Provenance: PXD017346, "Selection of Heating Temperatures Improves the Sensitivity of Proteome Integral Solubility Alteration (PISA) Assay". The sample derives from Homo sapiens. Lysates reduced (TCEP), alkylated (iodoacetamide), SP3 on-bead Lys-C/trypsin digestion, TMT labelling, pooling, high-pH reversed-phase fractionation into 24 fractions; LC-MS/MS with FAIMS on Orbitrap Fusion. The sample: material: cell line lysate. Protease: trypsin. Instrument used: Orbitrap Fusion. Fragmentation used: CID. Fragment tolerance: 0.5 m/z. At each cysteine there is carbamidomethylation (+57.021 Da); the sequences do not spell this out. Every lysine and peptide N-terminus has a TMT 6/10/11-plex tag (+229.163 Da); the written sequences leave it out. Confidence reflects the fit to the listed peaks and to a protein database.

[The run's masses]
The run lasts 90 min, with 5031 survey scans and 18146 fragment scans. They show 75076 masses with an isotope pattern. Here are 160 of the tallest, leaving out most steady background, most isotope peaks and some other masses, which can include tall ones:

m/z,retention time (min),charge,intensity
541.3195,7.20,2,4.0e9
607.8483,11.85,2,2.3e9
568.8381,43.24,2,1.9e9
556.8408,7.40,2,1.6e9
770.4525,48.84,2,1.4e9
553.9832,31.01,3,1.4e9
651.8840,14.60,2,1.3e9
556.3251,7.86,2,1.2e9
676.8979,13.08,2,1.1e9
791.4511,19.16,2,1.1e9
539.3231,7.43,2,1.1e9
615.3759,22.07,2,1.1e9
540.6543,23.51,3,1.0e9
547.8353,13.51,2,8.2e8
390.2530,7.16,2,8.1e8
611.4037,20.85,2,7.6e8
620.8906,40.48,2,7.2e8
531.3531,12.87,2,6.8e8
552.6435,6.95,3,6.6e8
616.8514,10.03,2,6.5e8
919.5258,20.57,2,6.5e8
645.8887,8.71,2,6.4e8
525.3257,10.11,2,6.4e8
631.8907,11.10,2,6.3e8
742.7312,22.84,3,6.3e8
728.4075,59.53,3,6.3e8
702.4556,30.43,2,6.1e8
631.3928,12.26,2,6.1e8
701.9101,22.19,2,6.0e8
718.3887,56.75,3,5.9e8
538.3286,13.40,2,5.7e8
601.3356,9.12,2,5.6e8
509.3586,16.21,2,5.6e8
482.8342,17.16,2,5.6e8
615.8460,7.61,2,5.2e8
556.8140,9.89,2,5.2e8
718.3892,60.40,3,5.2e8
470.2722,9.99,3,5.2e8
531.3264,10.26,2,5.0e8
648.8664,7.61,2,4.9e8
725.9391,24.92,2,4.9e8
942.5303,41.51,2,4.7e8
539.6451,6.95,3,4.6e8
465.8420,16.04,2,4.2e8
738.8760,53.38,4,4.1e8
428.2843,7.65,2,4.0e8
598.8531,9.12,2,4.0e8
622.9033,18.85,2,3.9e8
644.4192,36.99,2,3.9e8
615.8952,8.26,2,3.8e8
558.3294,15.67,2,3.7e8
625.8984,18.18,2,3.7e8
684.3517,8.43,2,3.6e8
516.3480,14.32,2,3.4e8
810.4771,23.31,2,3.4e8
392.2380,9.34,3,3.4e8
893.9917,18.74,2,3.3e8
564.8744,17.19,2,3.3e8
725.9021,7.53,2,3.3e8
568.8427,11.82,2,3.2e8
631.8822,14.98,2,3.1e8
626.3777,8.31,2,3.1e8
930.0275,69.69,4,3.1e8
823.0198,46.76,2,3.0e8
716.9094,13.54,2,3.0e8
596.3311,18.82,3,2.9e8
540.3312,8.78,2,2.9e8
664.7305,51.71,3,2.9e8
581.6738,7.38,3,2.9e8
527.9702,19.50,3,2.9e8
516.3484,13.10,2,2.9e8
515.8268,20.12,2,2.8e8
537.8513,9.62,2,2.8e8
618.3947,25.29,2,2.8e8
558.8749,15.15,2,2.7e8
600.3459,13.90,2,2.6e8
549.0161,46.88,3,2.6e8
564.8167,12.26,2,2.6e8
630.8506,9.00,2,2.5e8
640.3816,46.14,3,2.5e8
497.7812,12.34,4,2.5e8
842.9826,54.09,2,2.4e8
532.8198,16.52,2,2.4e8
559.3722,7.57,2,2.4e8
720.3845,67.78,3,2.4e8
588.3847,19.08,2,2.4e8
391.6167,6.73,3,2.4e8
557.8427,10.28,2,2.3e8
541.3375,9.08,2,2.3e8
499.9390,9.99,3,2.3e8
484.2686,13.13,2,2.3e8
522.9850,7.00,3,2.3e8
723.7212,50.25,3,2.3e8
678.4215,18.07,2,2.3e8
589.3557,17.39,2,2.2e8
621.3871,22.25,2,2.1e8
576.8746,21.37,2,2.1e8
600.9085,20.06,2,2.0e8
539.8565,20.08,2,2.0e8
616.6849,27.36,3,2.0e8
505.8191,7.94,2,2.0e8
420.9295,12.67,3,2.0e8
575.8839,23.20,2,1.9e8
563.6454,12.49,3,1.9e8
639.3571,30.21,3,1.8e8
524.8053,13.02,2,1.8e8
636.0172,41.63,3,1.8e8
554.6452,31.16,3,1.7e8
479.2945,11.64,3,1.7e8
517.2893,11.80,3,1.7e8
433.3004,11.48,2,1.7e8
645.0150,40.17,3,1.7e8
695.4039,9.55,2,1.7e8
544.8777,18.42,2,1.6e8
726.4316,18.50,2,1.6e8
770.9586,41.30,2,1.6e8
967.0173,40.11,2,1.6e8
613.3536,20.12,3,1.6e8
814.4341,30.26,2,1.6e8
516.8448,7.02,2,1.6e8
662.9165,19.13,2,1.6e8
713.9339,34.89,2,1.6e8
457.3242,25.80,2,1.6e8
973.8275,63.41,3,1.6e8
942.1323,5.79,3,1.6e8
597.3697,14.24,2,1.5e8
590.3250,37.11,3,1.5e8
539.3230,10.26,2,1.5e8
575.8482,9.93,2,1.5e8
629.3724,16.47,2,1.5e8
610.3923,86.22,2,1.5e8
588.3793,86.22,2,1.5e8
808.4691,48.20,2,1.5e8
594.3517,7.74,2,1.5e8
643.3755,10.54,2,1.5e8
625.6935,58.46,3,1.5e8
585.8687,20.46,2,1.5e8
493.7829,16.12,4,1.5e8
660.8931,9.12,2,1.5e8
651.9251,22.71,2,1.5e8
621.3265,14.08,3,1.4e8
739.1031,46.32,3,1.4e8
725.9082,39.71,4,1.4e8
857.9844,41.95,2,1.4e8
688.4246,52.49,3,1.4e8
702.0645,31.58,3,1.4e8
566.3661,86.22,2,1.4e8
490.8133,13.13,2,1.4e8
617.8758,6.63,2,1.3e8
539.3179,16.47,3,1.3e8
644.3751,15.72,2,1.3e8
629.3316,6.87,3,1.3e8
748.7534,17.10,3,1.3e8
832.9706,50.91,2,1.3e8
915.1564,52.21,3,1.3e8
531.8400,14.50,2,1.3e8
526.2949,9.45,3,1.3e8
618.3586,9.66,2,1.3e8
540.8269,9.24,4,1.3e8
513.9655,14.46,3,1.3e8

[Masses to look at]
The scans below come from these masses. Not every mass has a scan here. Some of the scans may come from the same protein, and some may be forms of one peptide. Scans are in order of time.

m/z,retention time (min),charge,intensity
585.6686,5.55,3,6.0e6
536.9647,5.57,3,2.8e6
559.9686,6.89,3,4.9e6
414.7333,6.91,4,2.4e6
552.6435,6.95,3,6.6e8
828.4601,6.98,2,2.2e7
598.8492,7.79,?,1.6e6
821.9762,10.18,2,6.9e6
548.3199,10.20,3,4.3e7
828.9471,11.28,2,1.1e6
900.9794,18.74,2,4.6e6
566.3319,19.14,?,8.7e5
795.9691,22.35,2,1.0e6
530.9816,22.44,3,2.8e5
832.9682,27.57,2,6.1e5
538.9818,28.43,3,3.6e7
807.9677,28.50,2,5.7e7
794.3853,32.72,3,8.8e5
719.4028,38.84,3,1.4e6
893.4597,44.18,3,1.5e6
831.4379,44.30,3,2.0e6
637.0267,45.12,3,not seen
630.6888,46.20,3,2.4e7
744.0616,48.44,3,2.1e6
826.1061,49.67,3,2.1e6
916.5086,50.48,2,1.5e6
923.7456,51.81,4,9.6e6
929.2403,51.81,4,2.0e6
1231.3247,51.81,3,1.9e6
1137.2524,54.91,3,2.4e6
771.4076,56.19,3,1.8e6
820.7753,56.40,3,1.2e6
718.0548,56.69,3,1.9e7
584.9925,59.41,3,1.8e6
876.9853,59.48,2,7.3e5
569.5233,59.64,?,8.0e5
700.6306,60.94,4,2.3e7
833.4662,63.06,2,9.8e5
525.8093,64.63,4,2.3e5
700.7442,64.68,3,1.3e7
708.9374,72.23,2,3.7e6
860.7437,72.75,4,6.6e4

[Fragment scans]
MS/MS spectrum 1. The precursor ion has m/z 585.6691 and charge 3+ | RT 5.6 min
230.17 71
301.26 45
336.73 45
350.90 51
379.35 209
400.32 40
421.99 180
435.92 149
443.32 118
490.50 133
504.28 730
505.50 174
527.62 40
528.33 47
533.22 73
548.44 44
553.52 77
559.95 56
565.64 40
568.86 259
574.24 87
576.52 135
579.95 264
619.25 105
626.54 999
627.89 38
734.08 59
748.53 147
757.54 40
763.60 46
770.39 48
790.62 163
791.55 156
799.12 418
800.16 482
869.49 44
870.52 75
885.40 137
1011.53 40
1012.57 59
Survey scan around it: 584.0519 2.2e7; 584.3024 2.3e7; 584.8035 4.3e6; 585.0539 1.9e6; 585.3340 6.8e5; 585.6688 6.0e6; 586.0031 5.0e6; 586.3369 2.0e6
Fragment annotation: 504.28 y4, 619.25 y5, 885.40 y7, 443.32 y7++, 528.33 y9++, 350.90 b2++, 757.54 b3, 379.35 b3++, 870.52 b4, 435.92 b4++, 568.86 b6++, 626.54 b7++, 734.08 b9++, 301.26 y5-H2O++, 559.95 b6-H2O++, 579.95 precursor-H2O+++
Ranking:
1. KLGIHEDSQNR (secure)
From: Heat shock protein HSP 90-alpha (HSP90AA1, P07900)

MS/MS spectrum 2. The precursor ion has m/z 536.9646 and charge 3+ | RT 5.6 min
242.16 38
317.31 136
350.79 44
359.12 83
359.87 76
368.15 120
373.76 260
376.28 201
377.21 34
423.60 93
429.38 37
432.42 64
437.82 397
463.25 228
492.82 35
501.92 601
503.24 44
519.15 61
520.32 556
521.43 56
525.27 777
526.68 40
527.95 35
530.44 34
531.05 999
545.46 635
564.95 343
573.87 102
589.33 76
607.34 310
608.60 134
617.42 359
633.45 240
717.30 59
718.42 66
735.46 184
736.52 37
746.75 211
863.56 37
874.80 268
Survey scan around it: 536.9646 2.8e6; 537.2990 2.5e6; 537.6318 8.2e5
Fragment annotation: 376.28 y1, 463.25 y2, 520.32 y3, 607.34 y4, 735.46 y5, 368.15 y5++, 863.56 y6, 432.42 y6++, 633.45 b4, 317.31 b4++, 373.76 b5++, 437.82 b6++, 501.92 b7++, 545.46 b8++, 573.87 b9++, 617.42 b10++, 503.24 y3-NH3, 589.33 y4-H2O, 492.82 b7-H2O++, 564.95 b9-H2O++, 608.60 b10-H2O++, 359.12 y1-NH3 or y5-H2O++, 423.60 y6-H2O++ or y6-NH3++, 531.05 precursor-H2O+++, 377.21 y1 iso1, 521.43 y3 iso1, 736.52 y5 iso1
Ranking:
1. AANM(ox)LQQSGSK (secure)
From: ATP-dependent DNA helicase Q1 (RECQL, P46063)

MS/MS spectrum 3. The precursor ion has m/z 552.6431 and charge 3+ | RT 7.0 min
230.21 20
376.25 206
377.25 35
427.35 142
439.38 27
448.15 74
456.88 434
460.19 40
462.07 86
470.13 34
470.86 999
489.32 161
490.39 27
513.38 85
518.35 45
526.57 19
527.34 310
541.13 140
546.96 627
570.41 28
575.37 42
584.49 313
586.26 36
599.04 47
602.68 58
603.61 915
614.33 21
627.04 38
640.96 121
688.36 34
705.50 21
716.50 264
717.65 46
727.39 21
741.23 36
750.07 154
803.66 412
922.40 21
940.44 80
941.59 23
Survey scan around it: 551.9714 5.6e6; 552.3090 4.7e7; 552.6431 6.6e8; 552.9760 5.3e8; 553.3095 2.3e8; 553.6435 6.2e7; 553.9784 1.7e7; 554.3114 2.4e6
Fragment annotation: 376.25 y1, 489.32 y2, 603.61 y3, 716.50 y4, 427.35 y5++, 599.04 y8++, 460.19 b2, 688.36 b4, 940.44 b6, 470.86 b6++, 527.34 b7++, 584.49 b8++, 640.96 b9++, 922.40 b6-H2O, 518.35 b7-H2O++, 575.37 b8-H2O++, 462.07 b6-H2O++ or b6-NH3++, 546.96 precursor-H2O+++, 377.25 y1 iso1, 490.39 y2 iso1, 717.65 y4 iso1, 941.59 b6 iso1
Ranking:
1. TENNDHINLK (secure)
From: Small ubiquitin-related modifier 2 (SUMO2, P61956)

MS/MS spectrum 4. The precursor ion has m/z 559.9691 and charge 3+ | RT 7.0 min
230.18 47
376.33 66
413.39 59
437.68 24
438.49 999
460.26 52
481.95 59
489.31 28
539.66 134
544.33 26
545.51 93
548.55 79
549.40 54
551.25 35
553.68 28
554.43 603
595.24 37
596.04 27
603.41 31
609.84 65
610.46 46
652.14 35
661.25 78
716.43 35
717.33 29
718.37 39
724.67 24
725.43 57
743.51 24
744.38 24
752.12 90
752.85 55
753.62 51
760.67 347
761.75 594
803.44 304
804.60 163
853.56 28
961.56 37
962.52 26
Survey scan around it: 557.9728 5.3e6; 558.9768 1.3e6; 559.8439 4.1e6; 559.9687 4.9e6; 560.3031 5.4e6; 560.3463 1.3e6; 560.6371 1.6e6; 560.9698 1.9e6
Against scan 3, the neutral mass is about 21.98 Da heavier. The peaks in common include that scan's b2, y1, y2, y3 and y4. Moved by the same mass, divided by the ion's charge: that scan's b6++ to 481.95, b8++ to 595.24, y8++ to 609.84.
Fragment annotation: 376.33 y1, 489.31 y2, 603.41 y3, 716.43 y4, 853.56 y5, 609.84 y8++, 460.26 b2, 413.39 b5++, 481.95 b6++, 595.24 b8++
Ranking:
1. TENNDHINLK with a sodium ion in place of a proton (+21.982 Da); the site is not settled (favoured)
From: Small ubiquitin-related modifier 2 (SUMO2, P61956), if the peptide is right

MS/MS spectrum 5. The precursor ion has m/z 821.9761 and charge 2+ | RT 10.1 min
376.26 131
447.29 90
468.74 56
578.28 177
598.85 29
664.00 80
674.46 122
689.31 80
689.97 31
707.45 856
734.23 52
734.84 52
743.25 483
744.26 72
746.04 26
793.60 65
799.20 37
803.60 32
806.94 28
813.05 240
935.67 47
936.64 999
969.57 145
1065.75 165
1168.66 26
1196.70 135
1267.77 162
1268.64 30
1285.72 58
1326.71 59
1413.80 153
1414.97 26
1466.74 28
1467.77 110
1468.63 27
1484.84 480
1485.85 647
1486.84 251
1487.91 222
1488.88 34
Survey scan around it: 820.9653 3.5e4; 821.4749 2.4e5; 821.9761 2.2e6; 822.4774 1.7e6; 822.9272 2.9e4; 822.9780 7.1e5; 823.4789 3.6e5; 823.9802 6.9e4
Fragment annotation: 376.26 y1, 447.29 y2, 578.28 y3, 707.45 y4, 969.57 y6, 1326.71 y7, 664.00 y7++, 674.46 b2, 936.64 b4, 1065.75 b5, 1196.70 b6, 598.85 b6++, 1267.77 b7, 689.31 y4-H2O, 803.60 b3-H2O, 793.60 a3, 1168.66 a6, 813.05 precursor-H2O++, 1268.64 b7 iso1
Ranking:
1. SKFDEMAK (secure)
From: High mobility group protein B3 (HMGB3, O15347)

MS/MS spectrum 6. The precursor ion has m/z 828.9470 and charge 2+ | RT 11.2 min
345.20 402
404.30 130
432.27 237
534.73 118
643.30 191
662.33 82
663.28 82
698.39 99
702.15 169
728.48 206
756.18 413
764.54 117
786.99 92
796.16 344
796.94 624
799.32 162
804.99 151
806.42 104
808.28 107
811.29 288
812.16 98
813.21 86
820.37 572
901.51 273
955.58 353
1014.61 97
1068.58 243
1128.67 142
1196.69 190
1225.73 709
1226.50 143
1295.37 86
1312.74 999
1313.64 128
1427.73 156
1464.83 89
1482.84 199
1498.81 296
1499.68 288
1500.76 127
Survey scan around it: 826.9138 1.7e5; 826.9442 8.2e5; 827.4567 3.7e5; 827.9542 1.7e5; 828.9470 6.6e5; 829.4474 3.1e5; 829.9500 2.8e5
Fragment annotation: 901.51 y8, 1014.61 y9, 1128.67 y10, 1225.73 y11, 1312.74 y12, 345.20 b1, 432.27 b2, 643.30 b4, 955.58 b7, 1068.58 b8, 1196.69 b9, 1482.84 b12, 1464.83 b12-H2O, 404.30 a2, 728.48 a5, 820.37 precursor-H2O++, 1313.64 y12 iso1
Ranking:
1. DSPNLAQLQQASR (secure)
From: Huntingtin-interacting protein 1 (HIP1, O00291)

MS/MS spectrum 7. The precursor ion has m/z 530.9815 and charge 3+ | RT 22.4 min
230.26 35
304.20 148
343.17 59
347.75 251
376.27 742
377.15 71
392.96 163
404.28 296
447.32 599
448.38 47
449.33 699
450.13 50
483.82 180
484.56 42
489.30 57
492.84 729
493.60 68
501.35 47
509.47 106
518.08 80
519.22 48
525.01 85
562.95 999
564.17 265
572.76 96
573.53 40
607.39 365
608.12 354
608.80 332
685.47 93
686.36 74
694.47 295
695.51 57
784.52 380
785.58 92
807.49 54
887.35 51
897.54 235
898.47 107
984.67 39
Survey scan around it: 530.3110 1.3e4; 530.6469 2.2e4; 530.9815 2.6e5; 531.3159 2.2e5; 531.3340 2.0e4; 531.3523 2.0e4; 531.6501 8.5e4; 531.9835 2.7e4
Fragment annotation: 376.27 y1, 447.32 y2, 607.39 y3, 304.20 y3++, 694.47 y4, 347.75 y4++, 807.49 y5, 404.28 y5++, 685.47 b5, 784.52 b6, 392.96 b6++, 897.54 b7, 449.33 b7++, 984.67 b8, 492.84 b8++, 572.76 b9++, 608.12 b10++, 483.82 b8-H2O++, 525.01 precursor-H2O+++, 377.15 y1 iso1, 448.38 y2 iso1, 695.51 y4 iso1, 785.58 b6 iso1, 898.47 b7 iso1
Ranking:
1. IGDAVVISCAK (secure)
From: Proliferating cell nuclear antigen (PCNA, P12004)

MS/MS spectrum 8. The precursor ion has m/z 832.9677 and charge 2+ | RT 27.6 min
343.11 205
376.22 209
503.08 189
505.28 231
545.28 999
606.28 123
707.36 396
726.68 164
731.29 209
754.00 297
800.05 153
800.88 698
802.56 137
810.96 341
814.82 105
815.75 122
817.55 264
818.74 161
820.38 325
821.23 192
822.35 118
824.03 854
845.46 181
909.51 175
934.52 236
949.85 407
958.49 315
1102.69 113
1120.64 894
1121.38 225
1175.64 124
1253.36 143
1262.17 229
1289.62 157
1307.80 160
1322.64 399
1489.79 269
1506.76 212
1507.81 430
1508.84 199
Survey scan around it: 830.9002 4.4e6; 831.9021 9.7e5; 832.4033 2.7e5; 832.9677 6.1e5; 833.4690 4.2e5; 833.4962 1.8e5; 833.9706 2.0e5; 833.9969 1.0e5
Fragment annotation: 376.22 y1, 505.28 y2, 606.28 y3, 707.36 y4, 820.38 y5, 934.52 y6, 1120.64 y7, 1322.64 y9, 343.11 b1, 545.28 b3, 731.29 b4, 845.46 b5, 958.49 b6, 1289.62 b9, 824.03 precursor-H2O++, 821.23 y5 iso1
Ranking:
1. ISDWNLTTEK (secure)
From: Eukaryotic translation initiation factor 3 subunit M (EIF3M, Q7L2H7)

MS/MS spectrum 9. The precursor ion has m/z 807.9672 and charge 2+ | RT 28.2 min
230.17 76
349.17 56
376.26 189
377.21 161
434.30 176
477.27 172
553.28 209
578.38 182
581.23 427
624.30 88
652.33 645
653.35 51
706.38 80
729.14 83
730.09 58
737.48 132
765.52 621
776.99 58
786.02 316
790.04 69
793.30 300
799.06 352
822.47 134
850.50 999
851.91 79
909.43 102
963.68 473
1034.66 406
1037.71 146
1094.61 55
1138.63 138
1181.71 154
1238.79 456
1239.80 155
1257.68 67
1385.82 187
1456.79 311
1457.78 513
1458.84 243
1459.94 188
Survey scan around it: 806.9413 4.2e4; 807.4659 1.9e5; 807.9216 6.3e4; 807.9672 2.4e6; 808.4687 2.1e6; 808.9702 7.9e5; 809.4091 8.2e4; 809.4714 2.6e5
Fragment annotation: 376.26 y1, 477.27 y2, 578.38 y3, 706.38 y4, 793.30 y5, 850.50 y6, 963.68 y7, 1034.66 y8, 1181.71 y9, 1238.79 y10, 434.30 b2, 581.23 b3, 652.33 b4, 765.52 b5, 822.47 b6, 909.43 b7, 1037.71 b8, 1138.63 b9, 349.17 a1, 553.28 a3, 624.30 a4, 737.48 a5, 799.06 precursor-H2O++, 653.35 b4 iso1
Ranking:
1. FGFAIGSQTTK (secure)
From: PEST proteolytic signal-containing nuclear protein (PCNP, Q8WW12)

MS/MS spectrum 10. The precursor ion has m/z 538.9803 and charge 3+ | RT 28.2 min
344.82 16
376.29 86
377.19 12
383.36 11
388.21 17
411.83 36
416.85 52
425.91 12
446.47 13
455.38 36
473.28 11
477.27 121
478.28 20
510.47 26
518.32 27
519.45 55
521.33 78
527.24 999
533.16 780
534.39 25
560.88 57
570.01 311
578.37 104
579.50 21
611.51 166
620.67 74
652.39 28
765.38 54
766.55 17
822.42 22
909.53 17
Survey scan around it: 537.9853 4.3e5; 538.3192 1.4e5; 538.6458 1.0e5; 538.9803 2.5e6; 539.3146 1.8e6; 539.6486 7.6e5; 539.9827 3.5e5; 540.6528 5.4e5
The same neutral mass as scan 9, at another charge and at about the same time. Recurring here: scan 9's b4, b5, b6, b7, y1, y2 and y3.
Fragment annotation: 376.29 y1, 477.27 y2, 578.37 y3, 652.39 b4, 765.38 b5, 822.42 b6, 411.83 b6++, 909.53 b7, 455.38 b7++, 519.45 b8++, 570.01 b9++, 416.85 y6-H2O++, 510.47 b8-H2O++, 560.88 b9-H2O++, 611.51 b10-H2O++ or y10-NH3++, 533.16 precursor-H2O+++, 478.28 y2 iso1, 579.50 y3 iso1, 766.55 b5 iso1
Ranking:
1. FGFAIGSQTTK (secure)
From: PEST proteolytic signal-containing nuclear protein (PCNP, Q8WW12)

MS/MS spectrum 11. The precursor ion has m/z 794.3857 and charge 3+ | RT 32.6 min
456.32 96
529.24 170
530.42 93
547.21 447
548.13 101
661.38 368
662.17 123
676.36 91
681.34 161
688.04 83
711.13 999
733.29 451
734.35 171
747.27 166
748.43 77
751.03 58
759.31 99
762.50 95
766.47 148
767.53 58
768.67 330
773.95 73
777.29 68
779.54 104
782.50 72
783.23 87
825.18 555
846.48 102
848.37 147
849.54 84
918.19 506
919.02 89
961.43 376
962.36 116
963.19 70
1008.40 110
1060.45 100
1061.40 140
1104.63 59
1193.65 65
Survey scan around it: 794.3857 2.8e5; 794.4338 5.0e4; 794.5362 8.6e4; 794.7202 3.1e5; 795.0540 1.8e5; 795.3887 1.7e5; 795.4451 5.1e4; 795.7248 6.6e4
Fragment annotation: 547.21 y4, 733.29 y5, 846.48 y6, 961.43 y7, 1060.45 y8, 529.24 b3, 676.36 b4, 747.27 b5, 848.37 b6, 1008.40 b7, 1193.65 b9, 661.38 b10++, 711.13 b11++, 768.67 b12++, 825.18 b13++, 918.19 b14++, 548.13 y4 iso1, 734.35 y5 iso1, 748.43 b5 iso1, 849.54 b6 iso1, 962.36 y7 iso1
Ranking:
1. EAVFATCGQQVDIWDEQR (secure)
From: DDB1- and CUL4-associated factor 13 (DCAF13, Q9NV06)

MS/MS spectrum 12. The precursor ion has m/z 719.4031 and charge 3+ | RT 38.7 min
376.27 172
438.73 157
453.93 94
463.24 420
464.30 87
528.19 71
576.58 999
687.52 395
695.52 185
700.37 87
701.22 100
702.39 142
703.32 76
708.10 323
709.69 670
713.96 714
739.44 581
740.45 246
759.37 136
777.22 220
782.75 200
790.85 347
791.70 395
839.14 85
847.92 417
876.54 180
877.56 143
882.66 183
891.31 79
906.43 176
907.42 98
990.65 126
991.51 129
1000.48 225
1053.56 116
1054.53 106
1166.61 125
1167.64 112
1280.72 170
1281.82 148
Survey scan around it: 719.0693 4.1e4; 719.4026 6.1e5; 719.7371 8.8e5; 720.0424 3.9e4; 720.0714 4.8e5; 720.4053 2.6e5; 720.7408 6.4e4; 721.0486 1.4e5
Fragment annotation: 376.27 y1, 463.24 y2, 739.44 y4, 876.54 y5, 438.73 y5++, 990.65 y6, 791.70 y11++, 528.19 y11+++, 702.39 b5, 759.37 b6, 906.43 b7, 453.93 b7++, 1053.56 b8, 1166.61 b9, 1280.72 b10, 709.69 b11++, 790.85 b12++, 847.92 b13++, 891.31 b14++, 700.37 b11-H2O++, 464.30 y2 iso1, 703.32 b5 iso1, 740.45 y4 iso1, 907.42 b7 iso1, 1167.64 b9 iso1, 1281.82 b10 iso1
Ranking:
1. SASVQGFFLNHYLSK (secure)
From: Prostaglandin reductase 3 (PTGR3, Q8N4Q0)

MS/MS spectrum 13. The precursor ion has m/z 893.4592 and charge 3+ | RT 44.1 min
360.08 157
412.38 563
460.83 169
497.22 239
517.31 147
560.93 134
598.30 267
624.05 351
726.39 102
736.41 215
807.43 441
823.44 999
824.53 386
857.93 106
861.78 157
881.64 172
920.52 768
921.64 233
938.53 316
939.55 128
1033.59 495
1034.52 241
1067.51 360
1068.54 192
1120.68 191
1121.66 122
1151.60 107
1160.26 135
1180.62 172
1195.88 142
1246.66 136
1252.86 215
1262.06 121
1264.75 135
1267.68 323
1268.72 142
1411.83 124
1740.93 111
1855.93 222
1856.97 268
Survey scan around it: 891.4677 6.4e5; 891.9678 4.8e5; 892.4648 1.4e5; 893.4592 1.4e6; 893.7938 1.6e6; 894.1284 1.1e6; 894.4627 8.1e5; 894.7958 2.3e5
Fragment annotation: 360.08 y3, 497.22 y4, 598.30 y5, 726.39 y6, 823.44 y7, 412.38 y7++, 938.53 y8, 1067.51 y9, 1180.62 y10, 1267.68 y11, 736.41 b4, 807.43 b5, 920.52 b6, 1033.59 b7, 517.31 b7++, 1120.68 b8, 560.93 b8++, 1264.75 b10, 1411.83 b11, 1740.93 b14, 1855.93 b15, 1160.26 b19++, 1195.88 b20++, 1252.86 b21++, 1246.66 b10-H2O, 460.83 b6++ or y8-H2O++, 824.53 y7 iso1, 921.64 b6 iso1, 939.55 y8 iso1, 1034.52 b7 iso1, 1068.54 y9 iso1, 1121.66 b8 iso1, 1268.72 y11 iso1, 1856.97 b15 iso1
Ranking:
1. LYETALLSSGFSLEDPQTHANR (secure)
From: Heat shock protein HSP 90-alpha (HSP90AA1, P07900)

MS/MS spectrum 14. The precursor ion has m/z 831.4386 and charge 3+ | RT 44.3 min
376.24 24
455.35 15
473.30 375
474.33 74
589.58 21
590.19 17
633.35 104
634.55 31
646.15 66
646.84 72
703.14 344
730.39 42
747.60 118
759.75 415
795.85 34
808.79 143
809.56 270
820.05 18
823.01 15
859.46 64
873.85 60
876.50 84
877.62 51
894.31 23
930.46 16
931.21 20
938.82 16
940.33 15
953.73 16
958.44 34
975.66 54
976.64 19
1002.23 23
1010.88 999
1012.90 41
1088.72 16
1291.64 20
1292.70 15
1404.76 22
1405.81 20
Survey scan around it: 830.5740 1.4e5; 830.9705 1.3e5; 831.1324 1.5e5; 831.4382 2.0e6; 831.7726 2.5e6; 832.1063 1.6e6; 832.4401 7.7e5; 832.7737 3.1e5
Fragment annotation: 376.24 y1, 473.30 y2, 633.35 y3, 747.60 y4, 876.50 y5, 975.66 y6, 1088.72 y7, 1291.64 b10, 1404.76 b11, 703.14 b11++, 759.75 b12++, 808.79 b13++, 873.85 b14++, 1010.88 b16++, 730.39 y4-NH3, 859.46 y5-NH3, 958.44 y6-NH3, 474.33 y2 iso1, 634.55 y3 iso1, 877.62 y5 iso1, 976.64 y6 iso1, 1292.70 b10 iso1, 1405.81 b11 iso1
Ranking:
1. GM(ox)GM(ox)NSPELLLLVENCPK (probable)
From: Symplekin (SYMPK, Q92797)

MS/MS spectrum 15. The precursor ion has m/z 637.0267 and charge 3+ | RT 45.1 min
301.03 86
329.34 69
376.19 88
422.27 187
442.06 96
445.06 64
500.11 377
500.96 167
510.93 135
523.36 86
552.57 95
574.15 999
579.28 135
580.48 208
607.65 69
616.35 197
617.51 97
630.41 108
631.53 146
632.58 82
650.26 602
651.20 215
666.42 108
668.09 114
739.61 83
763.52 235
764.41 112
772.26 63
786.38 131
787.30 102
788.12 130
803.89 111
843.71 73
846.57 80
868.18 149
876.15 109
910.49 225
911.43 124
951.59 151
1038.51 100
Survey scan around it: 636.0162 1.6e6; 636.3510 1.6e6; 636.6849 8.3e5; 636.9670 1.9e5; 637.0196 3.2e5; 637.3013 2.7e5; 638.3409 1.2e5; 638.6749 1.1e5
Fragment annotation: 579.28 y4, 650.26 y5, 763.52 y6, 910.49 y7, 1038.51 y8, 500.11 b6++, 574.15 b7++, 630.41 b8++, 786.38 b11++, 868.18 b12++, 651.20 y5 iso1, 764.41 y6 iso1, 911.43 y7 iso1
Ranking:
1. RGEIWQFLALQYR (secure)
From: TBC1 domain family member 4 (TBC1D4, O60343)

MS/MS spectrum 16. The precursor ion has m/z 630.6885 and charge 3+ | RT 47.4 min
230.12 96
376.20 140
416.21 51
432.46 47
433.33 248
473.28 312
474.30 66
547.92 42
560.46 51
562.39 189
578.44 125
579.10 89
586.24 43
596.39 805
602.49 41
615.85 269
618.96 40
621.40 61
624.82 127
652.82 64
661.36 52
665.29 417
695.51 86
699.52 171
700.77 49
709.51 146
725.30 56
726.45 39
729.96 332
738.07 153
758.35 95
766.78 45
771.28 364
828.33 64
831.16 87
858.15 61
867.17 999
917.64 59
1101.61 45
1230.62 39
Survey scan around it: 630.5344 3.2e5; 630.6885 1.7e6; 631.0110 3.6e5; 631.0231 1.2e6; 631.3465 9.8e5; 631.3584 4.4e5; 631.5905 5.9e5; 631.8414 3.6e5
Fragment annotation: 376.20 y1, 473.28 y2, 586.24 y3, 699.52 y4, 560.46 y7++, 738.07 y10++, 416.21 b2, 771.28 b5, 596.39 b8++, 652.82 b9++, 709.51 b10++, 758.35 b11++, 1101.61 y7-H2O, 624.82 precursor-H2O+++, 474.30 y2 iso1
Ranking:
1. GELQNWPDLLPK with a sodium ion in place of a proton (+21.982 Da) (unlocalised) (probable)
From: Transportin-1 (TNPO1, Q92973)

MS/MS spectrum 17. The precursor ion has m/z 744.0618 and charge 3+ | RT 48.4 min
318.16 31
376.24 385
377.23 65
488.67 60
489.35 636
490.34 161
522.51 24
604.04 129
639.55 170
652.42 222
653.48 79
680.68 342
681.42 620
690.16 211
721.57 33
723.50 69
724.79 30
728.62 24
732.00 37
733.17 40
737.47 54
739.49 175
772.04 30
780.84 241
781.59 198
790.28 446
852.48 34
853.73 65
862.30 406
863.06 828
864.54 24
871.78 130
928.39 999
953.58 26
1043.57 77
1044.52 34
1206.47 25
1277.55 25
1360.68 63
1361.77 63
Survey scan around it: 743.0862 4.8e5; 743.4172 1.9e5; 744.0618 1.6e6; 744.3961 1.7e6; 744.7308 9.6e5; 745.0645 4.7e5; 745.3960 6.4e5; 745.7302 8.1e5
Fragment annotation: 376.24 y1, 489.35 y2, 652.42 y3, 739.49 y4, 852.48 y5, 953.58 y6, 680.68 y10++, 1043.57 b7, 522.51 b7++, 1206.47 b8, 604.04 b8++, 1277.55 b9, 639.55 b9++, 690.16 b10++, 790.28 b12++, 871.78 b13++, 928.39 b14++, 721.57 y4-H2O, 1360.68 b10-H2O, 737.47 b11-H2O++, 780.84 b12-H2O++, 862.30 b13-H2O++, 377.23 y1 iso1, 490.34 y2 iso1, 653.48 y3 iso1, 1044.52 b7 iso1, 1361.77 b10-H2O iso1
Ranking:
1. EDYSFTAYATISYLK (secure)
From: ATP-dependent DNA helicase Q1 (RECQL, P46063)

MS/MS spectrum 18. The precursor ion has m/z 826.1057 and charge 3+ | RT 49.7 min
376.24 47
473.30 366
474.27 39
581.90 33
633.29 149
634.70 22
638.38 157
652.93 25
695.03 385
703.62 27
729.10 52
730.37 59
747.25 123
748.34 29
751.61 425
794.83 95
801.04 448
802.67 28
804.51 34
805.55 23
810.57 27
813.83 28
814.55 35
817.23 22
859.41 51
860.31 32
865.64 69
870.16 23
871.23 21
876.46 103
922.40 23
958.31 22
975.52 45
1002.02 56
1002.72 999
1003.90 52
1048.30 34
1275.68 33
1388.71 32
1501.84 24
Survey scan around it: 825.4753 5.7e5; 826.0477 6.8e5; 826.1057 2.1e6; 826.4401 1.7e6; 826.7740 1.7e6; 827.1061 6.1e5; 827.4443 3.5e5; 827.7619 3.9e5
Against scan 14, this peptide measures about 16.00 Da lighter. Recurring here: scan 14's y1, y2, y3, y4, y5 and y6. Shifted by that mass, divided by the ion's charge: that scan's b10 to 1275.68, b11 to 1388.71, b11++ to 695.03, b12++ to 751.61, b13++ to 801.04.
Fragment annotation: 376.24 y1, 473.30 y2, 633.29 y3, 747.25 y4, 876.46 y5, 975.52 y6, 581.90 b9++, 1275.68 b10, 638.38 b10++, 1388.71 b11, 695.03 b11++, 1501.84 b12, 751.61 b12++, 801.04 b13++, 865.64 b14++, 922.40 b15++, 1002.72 b16++, 730.37 y4-NH3, 859.41 y5-NH3, 474.27 y2 iso1, 748.34 y4 iso1, 860.31 y5-NH3 iso1
Ranking:
1. GMGM(ox)NSPELLLLVENCPK (uncertain)
2. GM(ox)GMNSPELLLLVENCPK (uncertain)
From: Symplekin (SYMPK, Q92797)

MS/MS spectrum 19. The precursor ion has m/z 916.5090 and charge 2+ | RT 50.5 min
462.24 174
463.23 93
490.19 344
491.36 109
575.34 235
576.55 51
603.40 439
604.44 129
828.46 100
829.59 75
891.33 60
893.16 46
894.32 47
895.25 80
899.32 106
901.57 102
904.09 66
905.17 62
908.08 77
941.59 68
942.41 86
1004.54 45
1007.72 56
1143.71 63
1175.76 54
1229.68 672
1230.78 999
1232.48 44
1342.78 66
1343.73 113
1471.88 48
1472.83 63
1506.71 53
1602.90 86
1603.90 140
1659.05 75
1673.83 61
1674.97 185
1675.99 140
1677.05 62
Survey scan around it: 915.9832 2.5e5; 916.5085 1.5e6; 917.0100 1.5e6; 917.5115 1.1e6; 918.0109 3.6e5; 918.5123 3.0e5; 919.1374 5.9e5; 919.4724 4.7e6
Fragment annotation: 891.33 y7, 1004.54 y8, 1229.68 y10, 1342.78 y11, 490.19 b2, 603.40 b3, 828.46 b5, 941.59 b6, 1471.88 b11, 462.24 a2, 575.34 a3, 491.36 b2 iso1, 604.44 b3 iso1
Ranking:
1. PYLPQICGTVLWR (probable)
From: Splicing factor 3B subunit 1 (SF3B1, O75533)

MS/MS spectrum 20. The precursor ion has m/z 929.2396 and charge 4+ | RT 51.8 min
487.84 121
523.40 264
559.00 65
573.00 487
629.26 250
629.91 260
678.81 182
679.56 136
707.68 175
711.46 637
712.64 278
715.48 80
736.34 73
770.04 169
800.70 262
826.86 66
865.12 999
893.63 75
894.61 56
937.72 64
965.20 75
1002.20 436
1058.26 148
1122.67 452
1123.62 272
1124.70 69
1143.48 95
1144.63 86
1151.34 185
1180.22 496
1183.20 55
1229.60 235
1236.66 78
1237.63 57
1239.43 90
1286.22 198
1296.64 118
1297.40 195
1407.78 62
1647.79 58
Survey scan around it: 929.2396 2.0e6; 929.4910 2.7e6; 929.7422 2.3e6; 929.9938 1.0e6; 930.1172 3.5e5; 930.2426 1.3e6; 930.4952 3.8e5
Fragment annotation: 711.46 y6, 1122.67 y10, 715.48 y13++, 965.20 y18++, 1058.26 y19++, 1151.34 y21++, 1229.60 y23++, 487.84 b4++, 523.40 b5++, 573.00 b6++, 629.26 b7++, 678.81 b8++, 707.68 b9++, 736.34 b10++, 800.70 b11++, 893.63 b12++, 1143.48 b17++, 1296.64 b20++, 712.64 y6 iso1, 1123.62 y10 iso1
Ranking:
1. KEEEAVLVGGEWSPSLDGLDPQADPQVLVR plus a sodium ion in place of a proton (+21.982 Da), site not determined (uncertain)
From: Cell cycle and apoptosis regulator protein 2 (CCAR2, Q8N163), if the peptide is right

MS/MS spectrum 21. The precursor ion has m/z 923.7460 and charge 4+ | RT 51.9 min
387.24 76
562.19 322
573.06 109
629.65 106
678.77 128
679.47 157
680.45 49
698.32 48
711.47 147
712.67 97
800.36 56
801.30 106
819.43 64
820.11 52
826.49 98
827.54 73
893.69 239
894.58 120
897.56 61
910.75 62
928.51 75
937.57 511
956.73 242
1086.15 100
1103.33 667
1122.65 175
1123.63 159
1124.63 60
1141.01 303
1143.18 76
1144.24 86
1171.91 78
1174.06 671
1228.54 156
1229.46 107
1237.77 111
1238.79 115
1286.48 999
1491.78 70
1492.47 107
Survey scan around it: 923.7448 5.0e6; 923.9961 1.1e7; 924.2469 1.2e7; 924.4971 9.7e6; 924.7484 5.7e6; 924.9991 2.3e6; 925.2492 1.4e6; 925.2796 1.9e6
Fragment annotation: 387.24 y3, 711.47 y6, 826.49 y7, 897.56 y8, 1122.65 y10, 562.19 y10++, 1237.77 y11, 910.75 y17++, 573.06 b6++, 629.65 b7++, 678.77 b8++, 800.36 b11++, 893.69 b12++, 1143.18 b17++, 1171.91 b18++, 1228.54 b19++
Ranking:
1. KEEEAVLVGGEWSPSLDGLDPQADPQVLVR (probable)
From: Cell cycle and apoptosis regulator protein 2 (CCAR2, Q8N163)

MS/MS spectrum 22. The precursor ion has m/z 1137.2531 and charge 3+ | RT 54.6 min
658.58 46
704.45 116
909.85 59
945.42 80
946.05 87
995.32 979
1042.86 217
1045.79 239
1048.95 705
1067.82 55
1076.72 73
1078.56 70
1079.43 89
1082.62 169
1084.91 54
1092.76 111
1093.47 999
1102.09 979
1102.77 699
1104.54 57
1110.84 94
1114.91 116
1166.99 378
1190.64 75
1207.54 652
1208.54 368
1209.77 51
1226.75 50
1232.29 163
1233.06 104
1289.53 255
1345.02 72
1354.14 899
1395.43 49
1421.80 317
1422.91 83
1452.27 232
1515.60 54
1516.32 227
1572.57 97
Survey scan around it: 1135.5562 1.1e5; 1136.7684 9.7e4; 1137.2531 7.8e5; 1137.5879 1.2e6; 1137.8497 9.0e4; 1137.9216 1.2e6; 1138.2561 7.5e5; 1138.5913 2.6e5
Fragment annotation: 704.45 y6, 1078.56 y9, 1207.54 y10, 1421.80 y12, 945.42 b13++, 995.32 b14++, 1045.79 b15++, 1102.09 b16++, 1166.99 b17++, 1232.29 b18++, 1289.53 b19++, 1354.14 b20++, 1572.57 b24++, 1190.64 y10-NH3, 1208.54 y10 iso1, 1422.91 y12 iso1
Ranking:
1. LSQTSNVDKEEEAVTIEMNEPVQLTF (probable)
From: Proliferating cell nuclear antigen (PCNA, P12004)

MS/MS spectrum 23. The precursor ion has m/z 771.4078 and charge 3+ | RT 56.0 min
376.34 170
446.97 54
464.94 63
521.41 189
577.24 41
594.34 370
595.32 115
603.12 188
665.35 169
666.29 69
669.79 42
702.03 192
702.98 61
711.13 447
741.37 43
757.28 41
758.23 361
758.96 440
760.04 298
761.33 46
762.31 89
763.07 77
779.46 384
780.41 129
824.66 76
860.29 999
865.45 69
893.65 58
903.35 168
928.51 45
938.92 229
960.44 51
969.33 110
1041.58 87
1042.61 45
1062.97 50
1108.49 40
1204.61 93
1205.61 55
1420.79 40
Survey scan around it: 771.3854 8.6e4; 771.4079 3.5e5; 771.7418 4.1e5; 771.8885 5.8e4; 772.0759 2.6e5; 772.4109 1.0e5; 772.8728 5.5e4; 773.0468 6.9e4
Fragment annotation: 376.34 y1, 594.34 y2, 665.35 y3, 779.46 y4, 446.97 y5++, 1108.49 y7, 928.51 b5, 1041.58 b6, 521.41 b6++, 1204.61 b7, 603.12 b7++, 1420.79 b9, 711.13 b9++, 824.66 b11++, 860.29 b12++, 577.24 y2-NH3, 761.33 y4-H2O, 762.31 y4-NH3, 702.03 b9-H2O++, 758.23 b10-H2O++, 969.33 b13++ or y13-H2O++, 595.32 y2 iso1, 666.29 y3 iso1, 780.41 y4 iso1, 1042.61 b6 iso1, 1205.61 b7 iso1
Ranking:
1. QQWQQLYDTLNAW(diox)K (probable)
From: Eukaryotic translation initiation factor 3 subunit M (EIF3M, Q7L2H7)

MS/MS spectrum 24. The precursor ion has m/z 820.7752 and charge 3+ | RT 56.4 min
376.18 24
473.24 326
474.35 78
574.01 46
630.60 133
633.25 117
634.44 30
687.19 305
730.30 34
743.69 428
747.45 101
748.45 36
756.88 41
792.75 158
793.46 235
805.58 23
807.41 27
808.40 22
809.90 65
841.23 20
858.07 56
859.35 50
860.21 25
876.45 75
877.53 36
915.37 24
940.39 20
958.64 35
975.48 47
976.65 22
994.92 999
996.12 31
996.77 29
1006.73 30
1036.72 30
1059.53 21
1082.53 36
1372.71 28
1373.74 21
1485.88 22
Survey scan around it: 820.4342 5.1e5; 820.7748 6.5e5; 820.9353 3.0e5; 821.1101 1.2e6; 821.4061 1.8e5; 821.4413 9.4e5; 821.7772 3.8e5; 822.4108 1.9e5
Relative to scan 14, this peptide measures about 31.99 Da lighter. Recurring here: that scan's y1, y2, y3, y4, y5 and y6. Shifted by that mass, divided by the ion's charge: scan 14's b11 to 1372.71, b11++ to 687.19, b12++ to 743.69, b13++ to 792.75, b16++ to 994.92.
Fragment annotation: 376.18 y1, 473.24 y2, 633.25 y3, 747.45 y4, 876.45 y5, 975.48 y6, 807.41 b6, 574.01 b9++, 630.60 b10++, 1372.71 b11, 687.19 b11++, 1485.88 b12, 743.69 b12++, 792.75 b13++, 994.92 b16++, 730.30 y4-NH3, 859.35 y5-NH3, 474.35 y2 iso1, 634.44 y3 iso1, 748.45 y4 iso1, 860.21 y5-NH3 iso1, 877.53 y5 iso1, 976.65 y6 iso1, 1373.74 b11 iso1
Ranking:
1. GMGMNSPELLLLVENCPK (probable)
From: Symplekin (SYMPK, Q92797)

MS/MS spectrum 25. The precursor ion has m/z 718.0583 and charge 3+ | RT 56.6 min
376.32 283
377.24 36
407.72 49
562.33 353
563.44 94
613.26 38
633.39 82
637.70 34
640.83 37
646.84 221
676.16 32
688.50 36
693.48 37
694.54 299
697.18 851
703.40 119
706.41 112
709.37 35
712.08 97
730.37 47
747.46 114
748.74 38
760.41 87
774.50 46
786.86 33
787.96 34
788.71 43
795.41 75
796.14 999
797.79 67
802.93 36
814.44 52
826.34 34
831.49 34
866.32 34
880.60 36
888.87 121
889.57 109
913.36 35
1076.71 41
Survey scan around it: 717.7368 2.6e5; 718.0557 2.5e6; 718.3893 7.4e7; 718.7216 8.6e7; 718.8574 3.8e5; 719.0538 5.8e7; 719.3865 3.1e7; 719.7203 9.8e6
Fragment annotation: 376.32 y1, 562.33 y2, 633.39 y3, 747.46 y4, 646.84 b8++, 703.40 b9++, 760.41 b10++, 796.14 b11++, 694.54 b9-H2O++, 888.87 b12++ or y12-H2O++, 712.08 precursor-H2O+++, 377.24 y1 iso1, 563.44 y2 iso1
Ranking:
1. QWQQLYDTLNAWK (secure)
From: Eukaryotic translation initiation factor 3 subunit M (EIF3M, Q7L2H7)

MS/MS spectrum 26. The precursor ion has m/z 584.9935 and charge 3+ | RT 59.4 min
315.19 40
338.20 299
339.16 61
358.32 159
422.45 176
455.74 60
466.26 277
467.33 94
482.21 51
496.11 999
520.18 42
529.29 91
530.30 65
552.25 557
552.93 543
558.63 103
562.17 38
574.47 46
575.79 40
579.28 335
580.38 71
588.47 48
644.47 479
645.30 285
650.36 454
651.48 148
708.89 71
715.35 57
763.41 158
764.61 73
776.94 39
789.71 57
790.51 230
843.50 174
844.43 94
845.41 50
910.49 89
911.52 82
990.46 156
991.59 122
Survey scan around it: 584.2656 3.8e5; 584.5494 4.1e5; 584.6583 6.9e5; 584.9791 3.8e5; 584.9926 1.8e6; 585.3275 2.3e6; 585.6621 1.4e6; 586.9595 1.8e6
Against scan 15, this peptide measures about 156.10 Da lighter. Shared peaks include scan 15's y4, y5, y6 and y7. Shifted by that mass, divided by the ion's charge: that scan's b6++ to 422.45 (b5++ here), b7++ to 496.11 (b6++ here), b8++ to 552.25 (b7++ here).
Fragment annotation: 338.20 y2, 466.26 y3, 579.28 y4, 650.36 y5, 763.41 y6, 910.49 y7, 455.74 y7++, 529.29 b3, 715.35 b4, 358.32 b4++, 843.50 b5, 422.45 b5++, 990.46 b6, 496.11 b6++, 552.25 b7++, 644.47 b9++, 708.89 b10++, 467.33 y3 iso1, 580.38 y4 iso1, 651.48 y5 iso1, 844.43 b5 iso1, 991.59 b6 iso1
Ranking:
1. GEIWQFLALQYR (secure)
From: TBC1 domain family member 4 (TBC1D4, O60343)

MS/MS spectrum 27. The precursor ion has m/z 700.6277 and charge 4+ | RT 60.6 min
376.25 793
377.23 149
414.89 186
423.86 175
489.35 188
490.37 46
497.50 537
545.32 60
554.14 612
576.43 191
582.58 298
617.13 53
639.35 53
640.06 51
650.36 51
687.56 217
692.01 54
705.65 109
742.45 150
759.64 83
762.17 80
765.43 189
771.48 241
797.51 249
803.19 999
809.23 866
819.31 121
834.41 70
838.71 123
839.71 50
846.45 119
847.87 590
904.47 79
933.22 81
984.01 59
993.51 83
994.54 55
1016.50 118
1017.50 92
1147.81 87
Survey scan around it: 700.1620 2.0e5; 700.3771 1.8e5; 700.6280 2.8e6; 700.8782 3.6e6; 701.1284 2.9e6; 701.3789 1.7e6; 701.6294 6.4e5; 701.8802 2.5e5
Fragment annotation: 376.25 y1, 489.35 y2, 576.43 y3, 834.41 y5, 705.65 y10++, 762.17 y11++, 819.31 y12++, 847.87 y13++, 904.47 y14++, 846.45 b6, 423.86 b6++, 993.51 b7, 497.50 b7++, 639.35 b10++, 933.22 b15++, 984.01 b16++, 1016.50 y7-H2O, 377.23 y1 iso1, 490.37 y2 iso1, 994.54 b7 iso1, 1017.50 y7-H2O iso1
Ranking:
1. SPPYTAFLGNLPYDVTEESIK (secure)
From: Eukaryotic translation initiation factor 4B (EIF4B, P23588)

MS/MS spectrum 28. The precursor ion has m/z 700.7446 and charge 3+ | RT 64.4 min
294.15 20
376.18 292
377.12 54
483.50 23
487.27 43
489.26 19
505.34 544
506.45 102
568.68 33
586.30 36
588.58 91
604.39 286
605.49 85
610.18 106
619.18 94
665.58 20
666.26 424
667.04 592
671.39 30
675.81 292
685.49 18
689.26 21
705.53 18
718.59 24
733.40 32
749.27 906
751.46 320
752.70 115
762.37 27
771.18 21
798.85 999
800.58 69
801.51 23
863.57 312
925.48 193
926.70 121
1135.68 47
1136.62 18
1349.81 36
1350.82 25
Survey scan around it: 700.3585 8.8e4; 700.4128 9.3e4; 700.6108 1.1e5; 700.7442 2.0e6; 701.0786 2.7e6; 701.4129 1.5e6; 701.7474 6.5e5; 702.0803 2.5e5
Fragment annotation: 376.18 y1, 505.34 y2, 604.39 y3, 751.46 y4, 483.50 y6++, 588.58 y8++, 762.37 b5, 925.48 b6, 1135.68 b8, 619.18 b9++, 1349.81 b10, 675.81 b10++, 749.27 b11++, 798.85 b12++, 487.27 y2-H2O, 586.30 y3-H2O, 733.40 y4-H2O, 610.18 b9-H2O++, 666.26 b10-H2O++, 377.12 y1 iso1, 506.45 y2 iso1, 605.49 y3 iso1, 1136.62 b8 iso1, 1350.82 b10 iso1
Ranking:
1. SQFIGYPITLFVEK (secure)
From: Heat shock protein HSP 90-alpha (HSP90AA1, P07900) (or a close relative)

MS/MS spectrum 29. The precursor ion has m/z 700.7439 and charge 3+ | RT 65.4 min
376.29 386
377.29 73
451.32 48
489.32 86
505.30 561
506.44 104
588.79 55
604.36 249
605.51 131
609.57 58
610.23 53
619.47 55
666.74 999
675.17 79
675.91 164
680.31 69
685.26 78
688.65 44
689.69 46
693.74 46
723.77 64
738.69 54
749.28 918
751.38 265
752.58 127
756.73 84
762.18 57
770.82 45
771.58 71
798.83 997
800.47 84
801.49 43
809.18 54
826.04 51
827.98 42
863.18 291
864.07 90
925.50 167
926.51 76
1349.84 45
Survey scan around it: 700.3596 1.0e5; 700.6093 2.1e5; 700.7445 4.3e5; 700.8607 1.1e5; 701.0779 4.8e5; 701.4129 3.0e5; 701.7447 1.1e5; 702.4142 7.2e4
Same precursor as scan 28. Shared peaks include that scan's b6, b10, b11++, b12++, y1, y2, y3 and y4.
Fragment annotation: 376.29 y1, 505.30 y2, 604.36 y3, 751.38 y4, 925.50 b6, 1349.84 b10, 749.28 b11++, 798.83 b12++, 863.18 b13++, 666.74 b10-H2O++, 377.29 y1 iso1, 506.44 y2 iso1, 605.51 y3 iso1, 752.58 y4 iso1, 926.51 b6 iso1
Ranking:
1. SQFIGYPITLFVEK (secure)
From: Heat shock protein HSP 90-alpha (HSP90AA1, P07900) (or a close relative)

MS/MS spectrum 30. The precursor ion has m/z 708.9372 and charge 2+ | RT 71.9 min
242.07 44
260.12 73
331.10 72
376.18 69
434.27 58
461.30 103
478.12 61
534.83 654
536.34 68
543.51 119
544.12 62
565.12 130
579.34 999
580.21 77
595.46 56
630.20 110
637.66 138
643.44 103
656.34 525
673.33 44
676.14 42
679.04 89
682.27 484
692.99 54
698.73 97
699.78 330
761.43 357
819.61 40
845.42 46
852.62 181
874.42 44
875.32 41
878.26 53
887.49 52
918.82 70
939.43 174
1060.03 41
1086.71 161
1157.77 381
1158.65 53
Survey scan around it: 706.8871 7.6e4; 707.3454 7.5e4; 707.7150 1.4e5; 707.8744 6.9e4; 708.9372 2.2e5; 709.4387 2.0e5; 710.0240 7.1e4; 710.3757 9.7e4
Fragment annotation: 260.12 y2, 331.10 y3, 478.12 y4, 565.12 y5, 761.43 y7, 874.42 y8, 543.51 b3, 656.34 b4, 852.62 b6, 939.43 b7, 1086.71 b8, 1157.77 b9, 242.07 y2-H2O, 461.30 y4-NH3, 699.78 precursor-H2O++, 1158.65 b9 iso1
Ranking:
1. LVTLPVSFAQL (secure)
From: Leucine-rich repeat-containing protein 59 (LRRC59, Q96AG4)

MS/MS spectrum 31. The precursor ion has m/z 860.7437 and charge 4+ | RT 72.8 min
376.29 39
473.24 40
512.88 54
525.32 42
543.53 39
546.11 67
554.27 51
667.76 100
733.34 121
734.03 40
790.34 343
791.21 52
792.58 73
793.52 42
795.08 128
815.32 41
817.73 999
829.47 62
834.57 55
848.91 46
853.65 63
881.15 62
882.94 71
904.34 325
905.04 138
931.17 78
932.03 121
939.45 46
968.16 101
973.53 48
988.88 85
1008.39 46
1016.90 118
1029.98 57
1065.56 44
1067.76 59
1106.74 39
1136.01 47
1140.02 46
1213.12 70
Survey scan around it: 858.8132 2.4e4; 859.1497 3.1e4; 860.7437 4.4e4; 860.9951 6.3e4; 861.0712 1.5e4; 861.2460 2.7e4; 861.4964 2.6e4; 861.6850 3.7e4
Fragment annotation: 376.29 y1, 1065.56 y7, 817.73 y10++, 932.03 y12++, 1106.74 b7, 733.34 b10++, 790.34 b11++, 904.34 b13++
Ranking:
1. LPQYYIVVEMLEVPNKPTQLSYK (probable)
From: Mediator of RNA polymerase II transcription subunit 14 (MED14, O60244)

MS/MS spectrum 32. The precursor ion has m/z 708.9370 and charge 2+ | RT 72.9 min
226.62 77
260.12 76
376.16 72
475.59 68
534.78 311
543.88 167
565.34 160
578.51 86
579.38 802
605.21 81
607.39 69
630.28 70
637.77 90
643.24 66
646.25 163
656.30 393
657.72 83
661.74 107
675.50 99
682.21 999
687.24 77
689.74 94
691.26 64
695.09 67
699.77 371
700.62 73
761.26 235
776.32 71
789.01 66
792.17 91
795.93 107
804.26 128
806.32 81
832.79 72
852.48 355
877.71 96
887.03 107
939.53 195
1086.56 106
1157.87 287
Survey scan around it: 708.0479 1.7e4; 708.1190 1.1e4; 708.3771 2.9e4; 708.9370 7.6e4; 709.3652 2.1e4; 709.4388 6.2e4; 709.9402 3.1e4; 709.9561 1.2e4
The same precursor as scan 30. Shared peaks include that scan's b4, b6, b7, b8, b9, y2, y5 and y7.
Fragment annotation: 260.12 y2, 565.34 y5, 761.26 y7, 656.30 b4, 852.48 b6, 939.53 b7, 1086.56 b8, 1157.87 b9, 646.25 y6-H2O, 699.77 precursor-H2O++
Ranking:
1. LVTLPVSFAQL (secure)
From: Leucine-rich repeat-containing protein 59 (LRRC59, Q96AG4)

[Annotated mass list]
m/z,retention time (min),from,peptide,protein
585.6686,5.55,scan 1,KLGIHEDSQNR,HSP90AA1
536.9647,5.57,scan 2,AANM(ox)LQQSGSK,RECQL
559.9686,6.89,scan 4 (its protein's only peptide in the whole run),TENNDHINLK + a sodium ion in place of a proton (+21.982 Da) (site open) (uncertain),"SUMO2, if the peptide is right (rests on one peptide)"
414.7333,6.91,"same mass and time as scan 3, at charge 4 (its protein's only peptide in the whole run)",TENNDHINLK,SUMO2 (rests on one peptide)
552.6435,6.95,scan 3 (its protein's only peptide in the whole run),TENNDHINLK,SUMO2 (rests on one peptide)
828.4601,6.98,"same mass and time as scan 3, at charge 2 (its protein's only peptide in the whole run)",TENNDHINLK,SUMO2 (rests on one peptide)
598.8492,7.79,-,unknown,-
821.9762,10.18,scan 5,SKFDEMAK,HMGB3
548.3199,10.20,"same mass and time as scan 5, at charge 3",SKFDEMAK,HMGB3
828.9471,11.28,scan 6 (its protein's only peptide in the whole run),DSPNLAQLQQASR,HIP1 (rests on one peptide)
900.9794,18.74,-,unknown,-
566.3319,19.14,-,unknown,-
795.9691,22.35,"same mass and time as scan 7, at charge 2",IGDAVVISCAK,PCNA
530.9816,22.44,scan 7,IGDAVVISCAK,PCNA
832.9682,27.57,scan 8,ISDWNLTTEK,EIF3M
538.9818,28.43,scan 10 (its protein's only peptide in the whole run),FGFAIGSQTTK,PCNP (rests on one peptide)
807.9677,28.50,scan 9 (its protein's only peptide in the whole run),FGFAIGSQTTK,PCNP (rests on one peptide)
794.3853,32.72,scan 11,EAVFATCGQQVDIWDEQR,DCAF13
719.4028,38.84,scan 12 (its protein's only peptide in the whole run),SASVQGFFLNHYLSK,PTGR3 (rests on one peptide)
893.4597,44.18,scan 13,LYETALLSSGFSLEDPQTHANR,HSP90AA1
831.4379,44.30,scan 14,GM(ox)GM(ox)NSPELLLLVENCPK,SYMPK
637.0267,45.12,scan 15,RGEIWQFLALQYR,TBC1D4
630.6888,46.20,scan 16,GELQNWPDLLPK + a sodium ion in place of a proton (+21.982 Da) (site open),TNPO1
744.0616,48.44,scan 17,EDYSFTAYATISYLK,RECQL
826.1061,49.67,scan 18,GMGM(ox)NSPELLLLVENCPK (site uncertain),SYMPK
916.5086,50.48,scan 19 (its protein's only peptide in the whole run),PYLPQICGTVLWR,SF3B1 (rests on one peptide)
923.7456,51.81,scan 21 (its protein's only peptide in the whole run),KEEEAVLVGGEWSPSLDGLDPQADPQVLVR,CCAR2 (rests on one peptide)
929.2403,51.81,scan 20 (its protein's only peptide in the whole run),"KEEEAVLVGGEWSPSLDGLDPQADPQVLVR plus a sodium ion in place of a proton (+21.982 Da), site not determined (only a guess)","CCAR2, if the peptide is right (rests on one peptide)"
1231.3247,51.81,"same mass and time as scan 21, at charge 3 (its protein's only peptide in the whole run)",KEEEAVLVGGEWSPSLDGLDPQADPQVLVR,CCAR2 (rests on one peptide)
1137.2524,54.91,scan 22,LSQTSNVDKEEEAVTIEMNEPVQLTF,PCNA
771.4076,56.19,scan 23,QQWQQLYDTLNAW(diox)K,EIF3M
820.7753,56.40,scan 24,GMGMNSPELLLLVENCPK,SYMPK
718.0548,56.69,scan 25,QWQQLYDTLNAWK,EIF3M
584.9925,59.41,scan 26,GEIWQFLALQYR,TBC1D4
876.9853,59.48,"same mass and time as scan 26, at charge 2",GEIWQFLALQYR,TBC1D4
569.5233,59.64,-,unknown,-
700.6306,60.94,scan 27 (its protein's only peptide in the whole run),SPPYTAFLGNLPYDVTEESIK,EIF4B (rests on one peptide)
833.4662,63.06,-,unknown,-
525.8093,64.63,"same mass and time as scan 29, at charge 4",SQFIGYPITLFVEK,HSP90AA1 (or a close relative)
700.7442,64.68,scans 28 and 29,SQFIGYPITLFVEK,HSP90AA1 (or a close relative)
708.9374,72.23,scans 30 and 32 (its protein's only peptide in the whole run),LVTLPVSFAQL,LRRC59 (rests on one peptide)
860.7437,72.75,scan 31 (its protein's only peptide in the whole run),LPQYYIVVEMLEVPNKPTQLSYK,MED14 (rests on one peptide)

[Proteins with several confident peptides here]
- Scans 1, 13, 28 and 29: 3 peptides of Heat shock protein HSP 90-alpha (HSP90AA1, P07900). These scans cover residues 211-224, 446-456 and 666-687 of its 732 residues. 1 of the peptides could also come from a close relative.
- Scans 2 and 17: 2 peptides of ATP-dependent DNA helicase Q1 (RECQL, P46063). These scans cover residues 557-571 and 627-637 of its 649 residues.
- Scans 7 and 22: 2 peptides of Proliferating cell nuclear antigen (PCNA, P12004). These scans cover residues 154-164 and 182-207 of its 261 residues.
- Scans 8, 23 and 25: 3 peptides of Eukaryotic translation initiation factor 3 subunit M (EIF3M, Q7L2H7). These scans cover residues 151-160 and 345-358 of its 374 residues.
- Scans 15 and 26: 2 peptides of TBC1 domain family member 4 (TBC1D4, O60343). These scans cover residues 924-936 of its 1298 residues.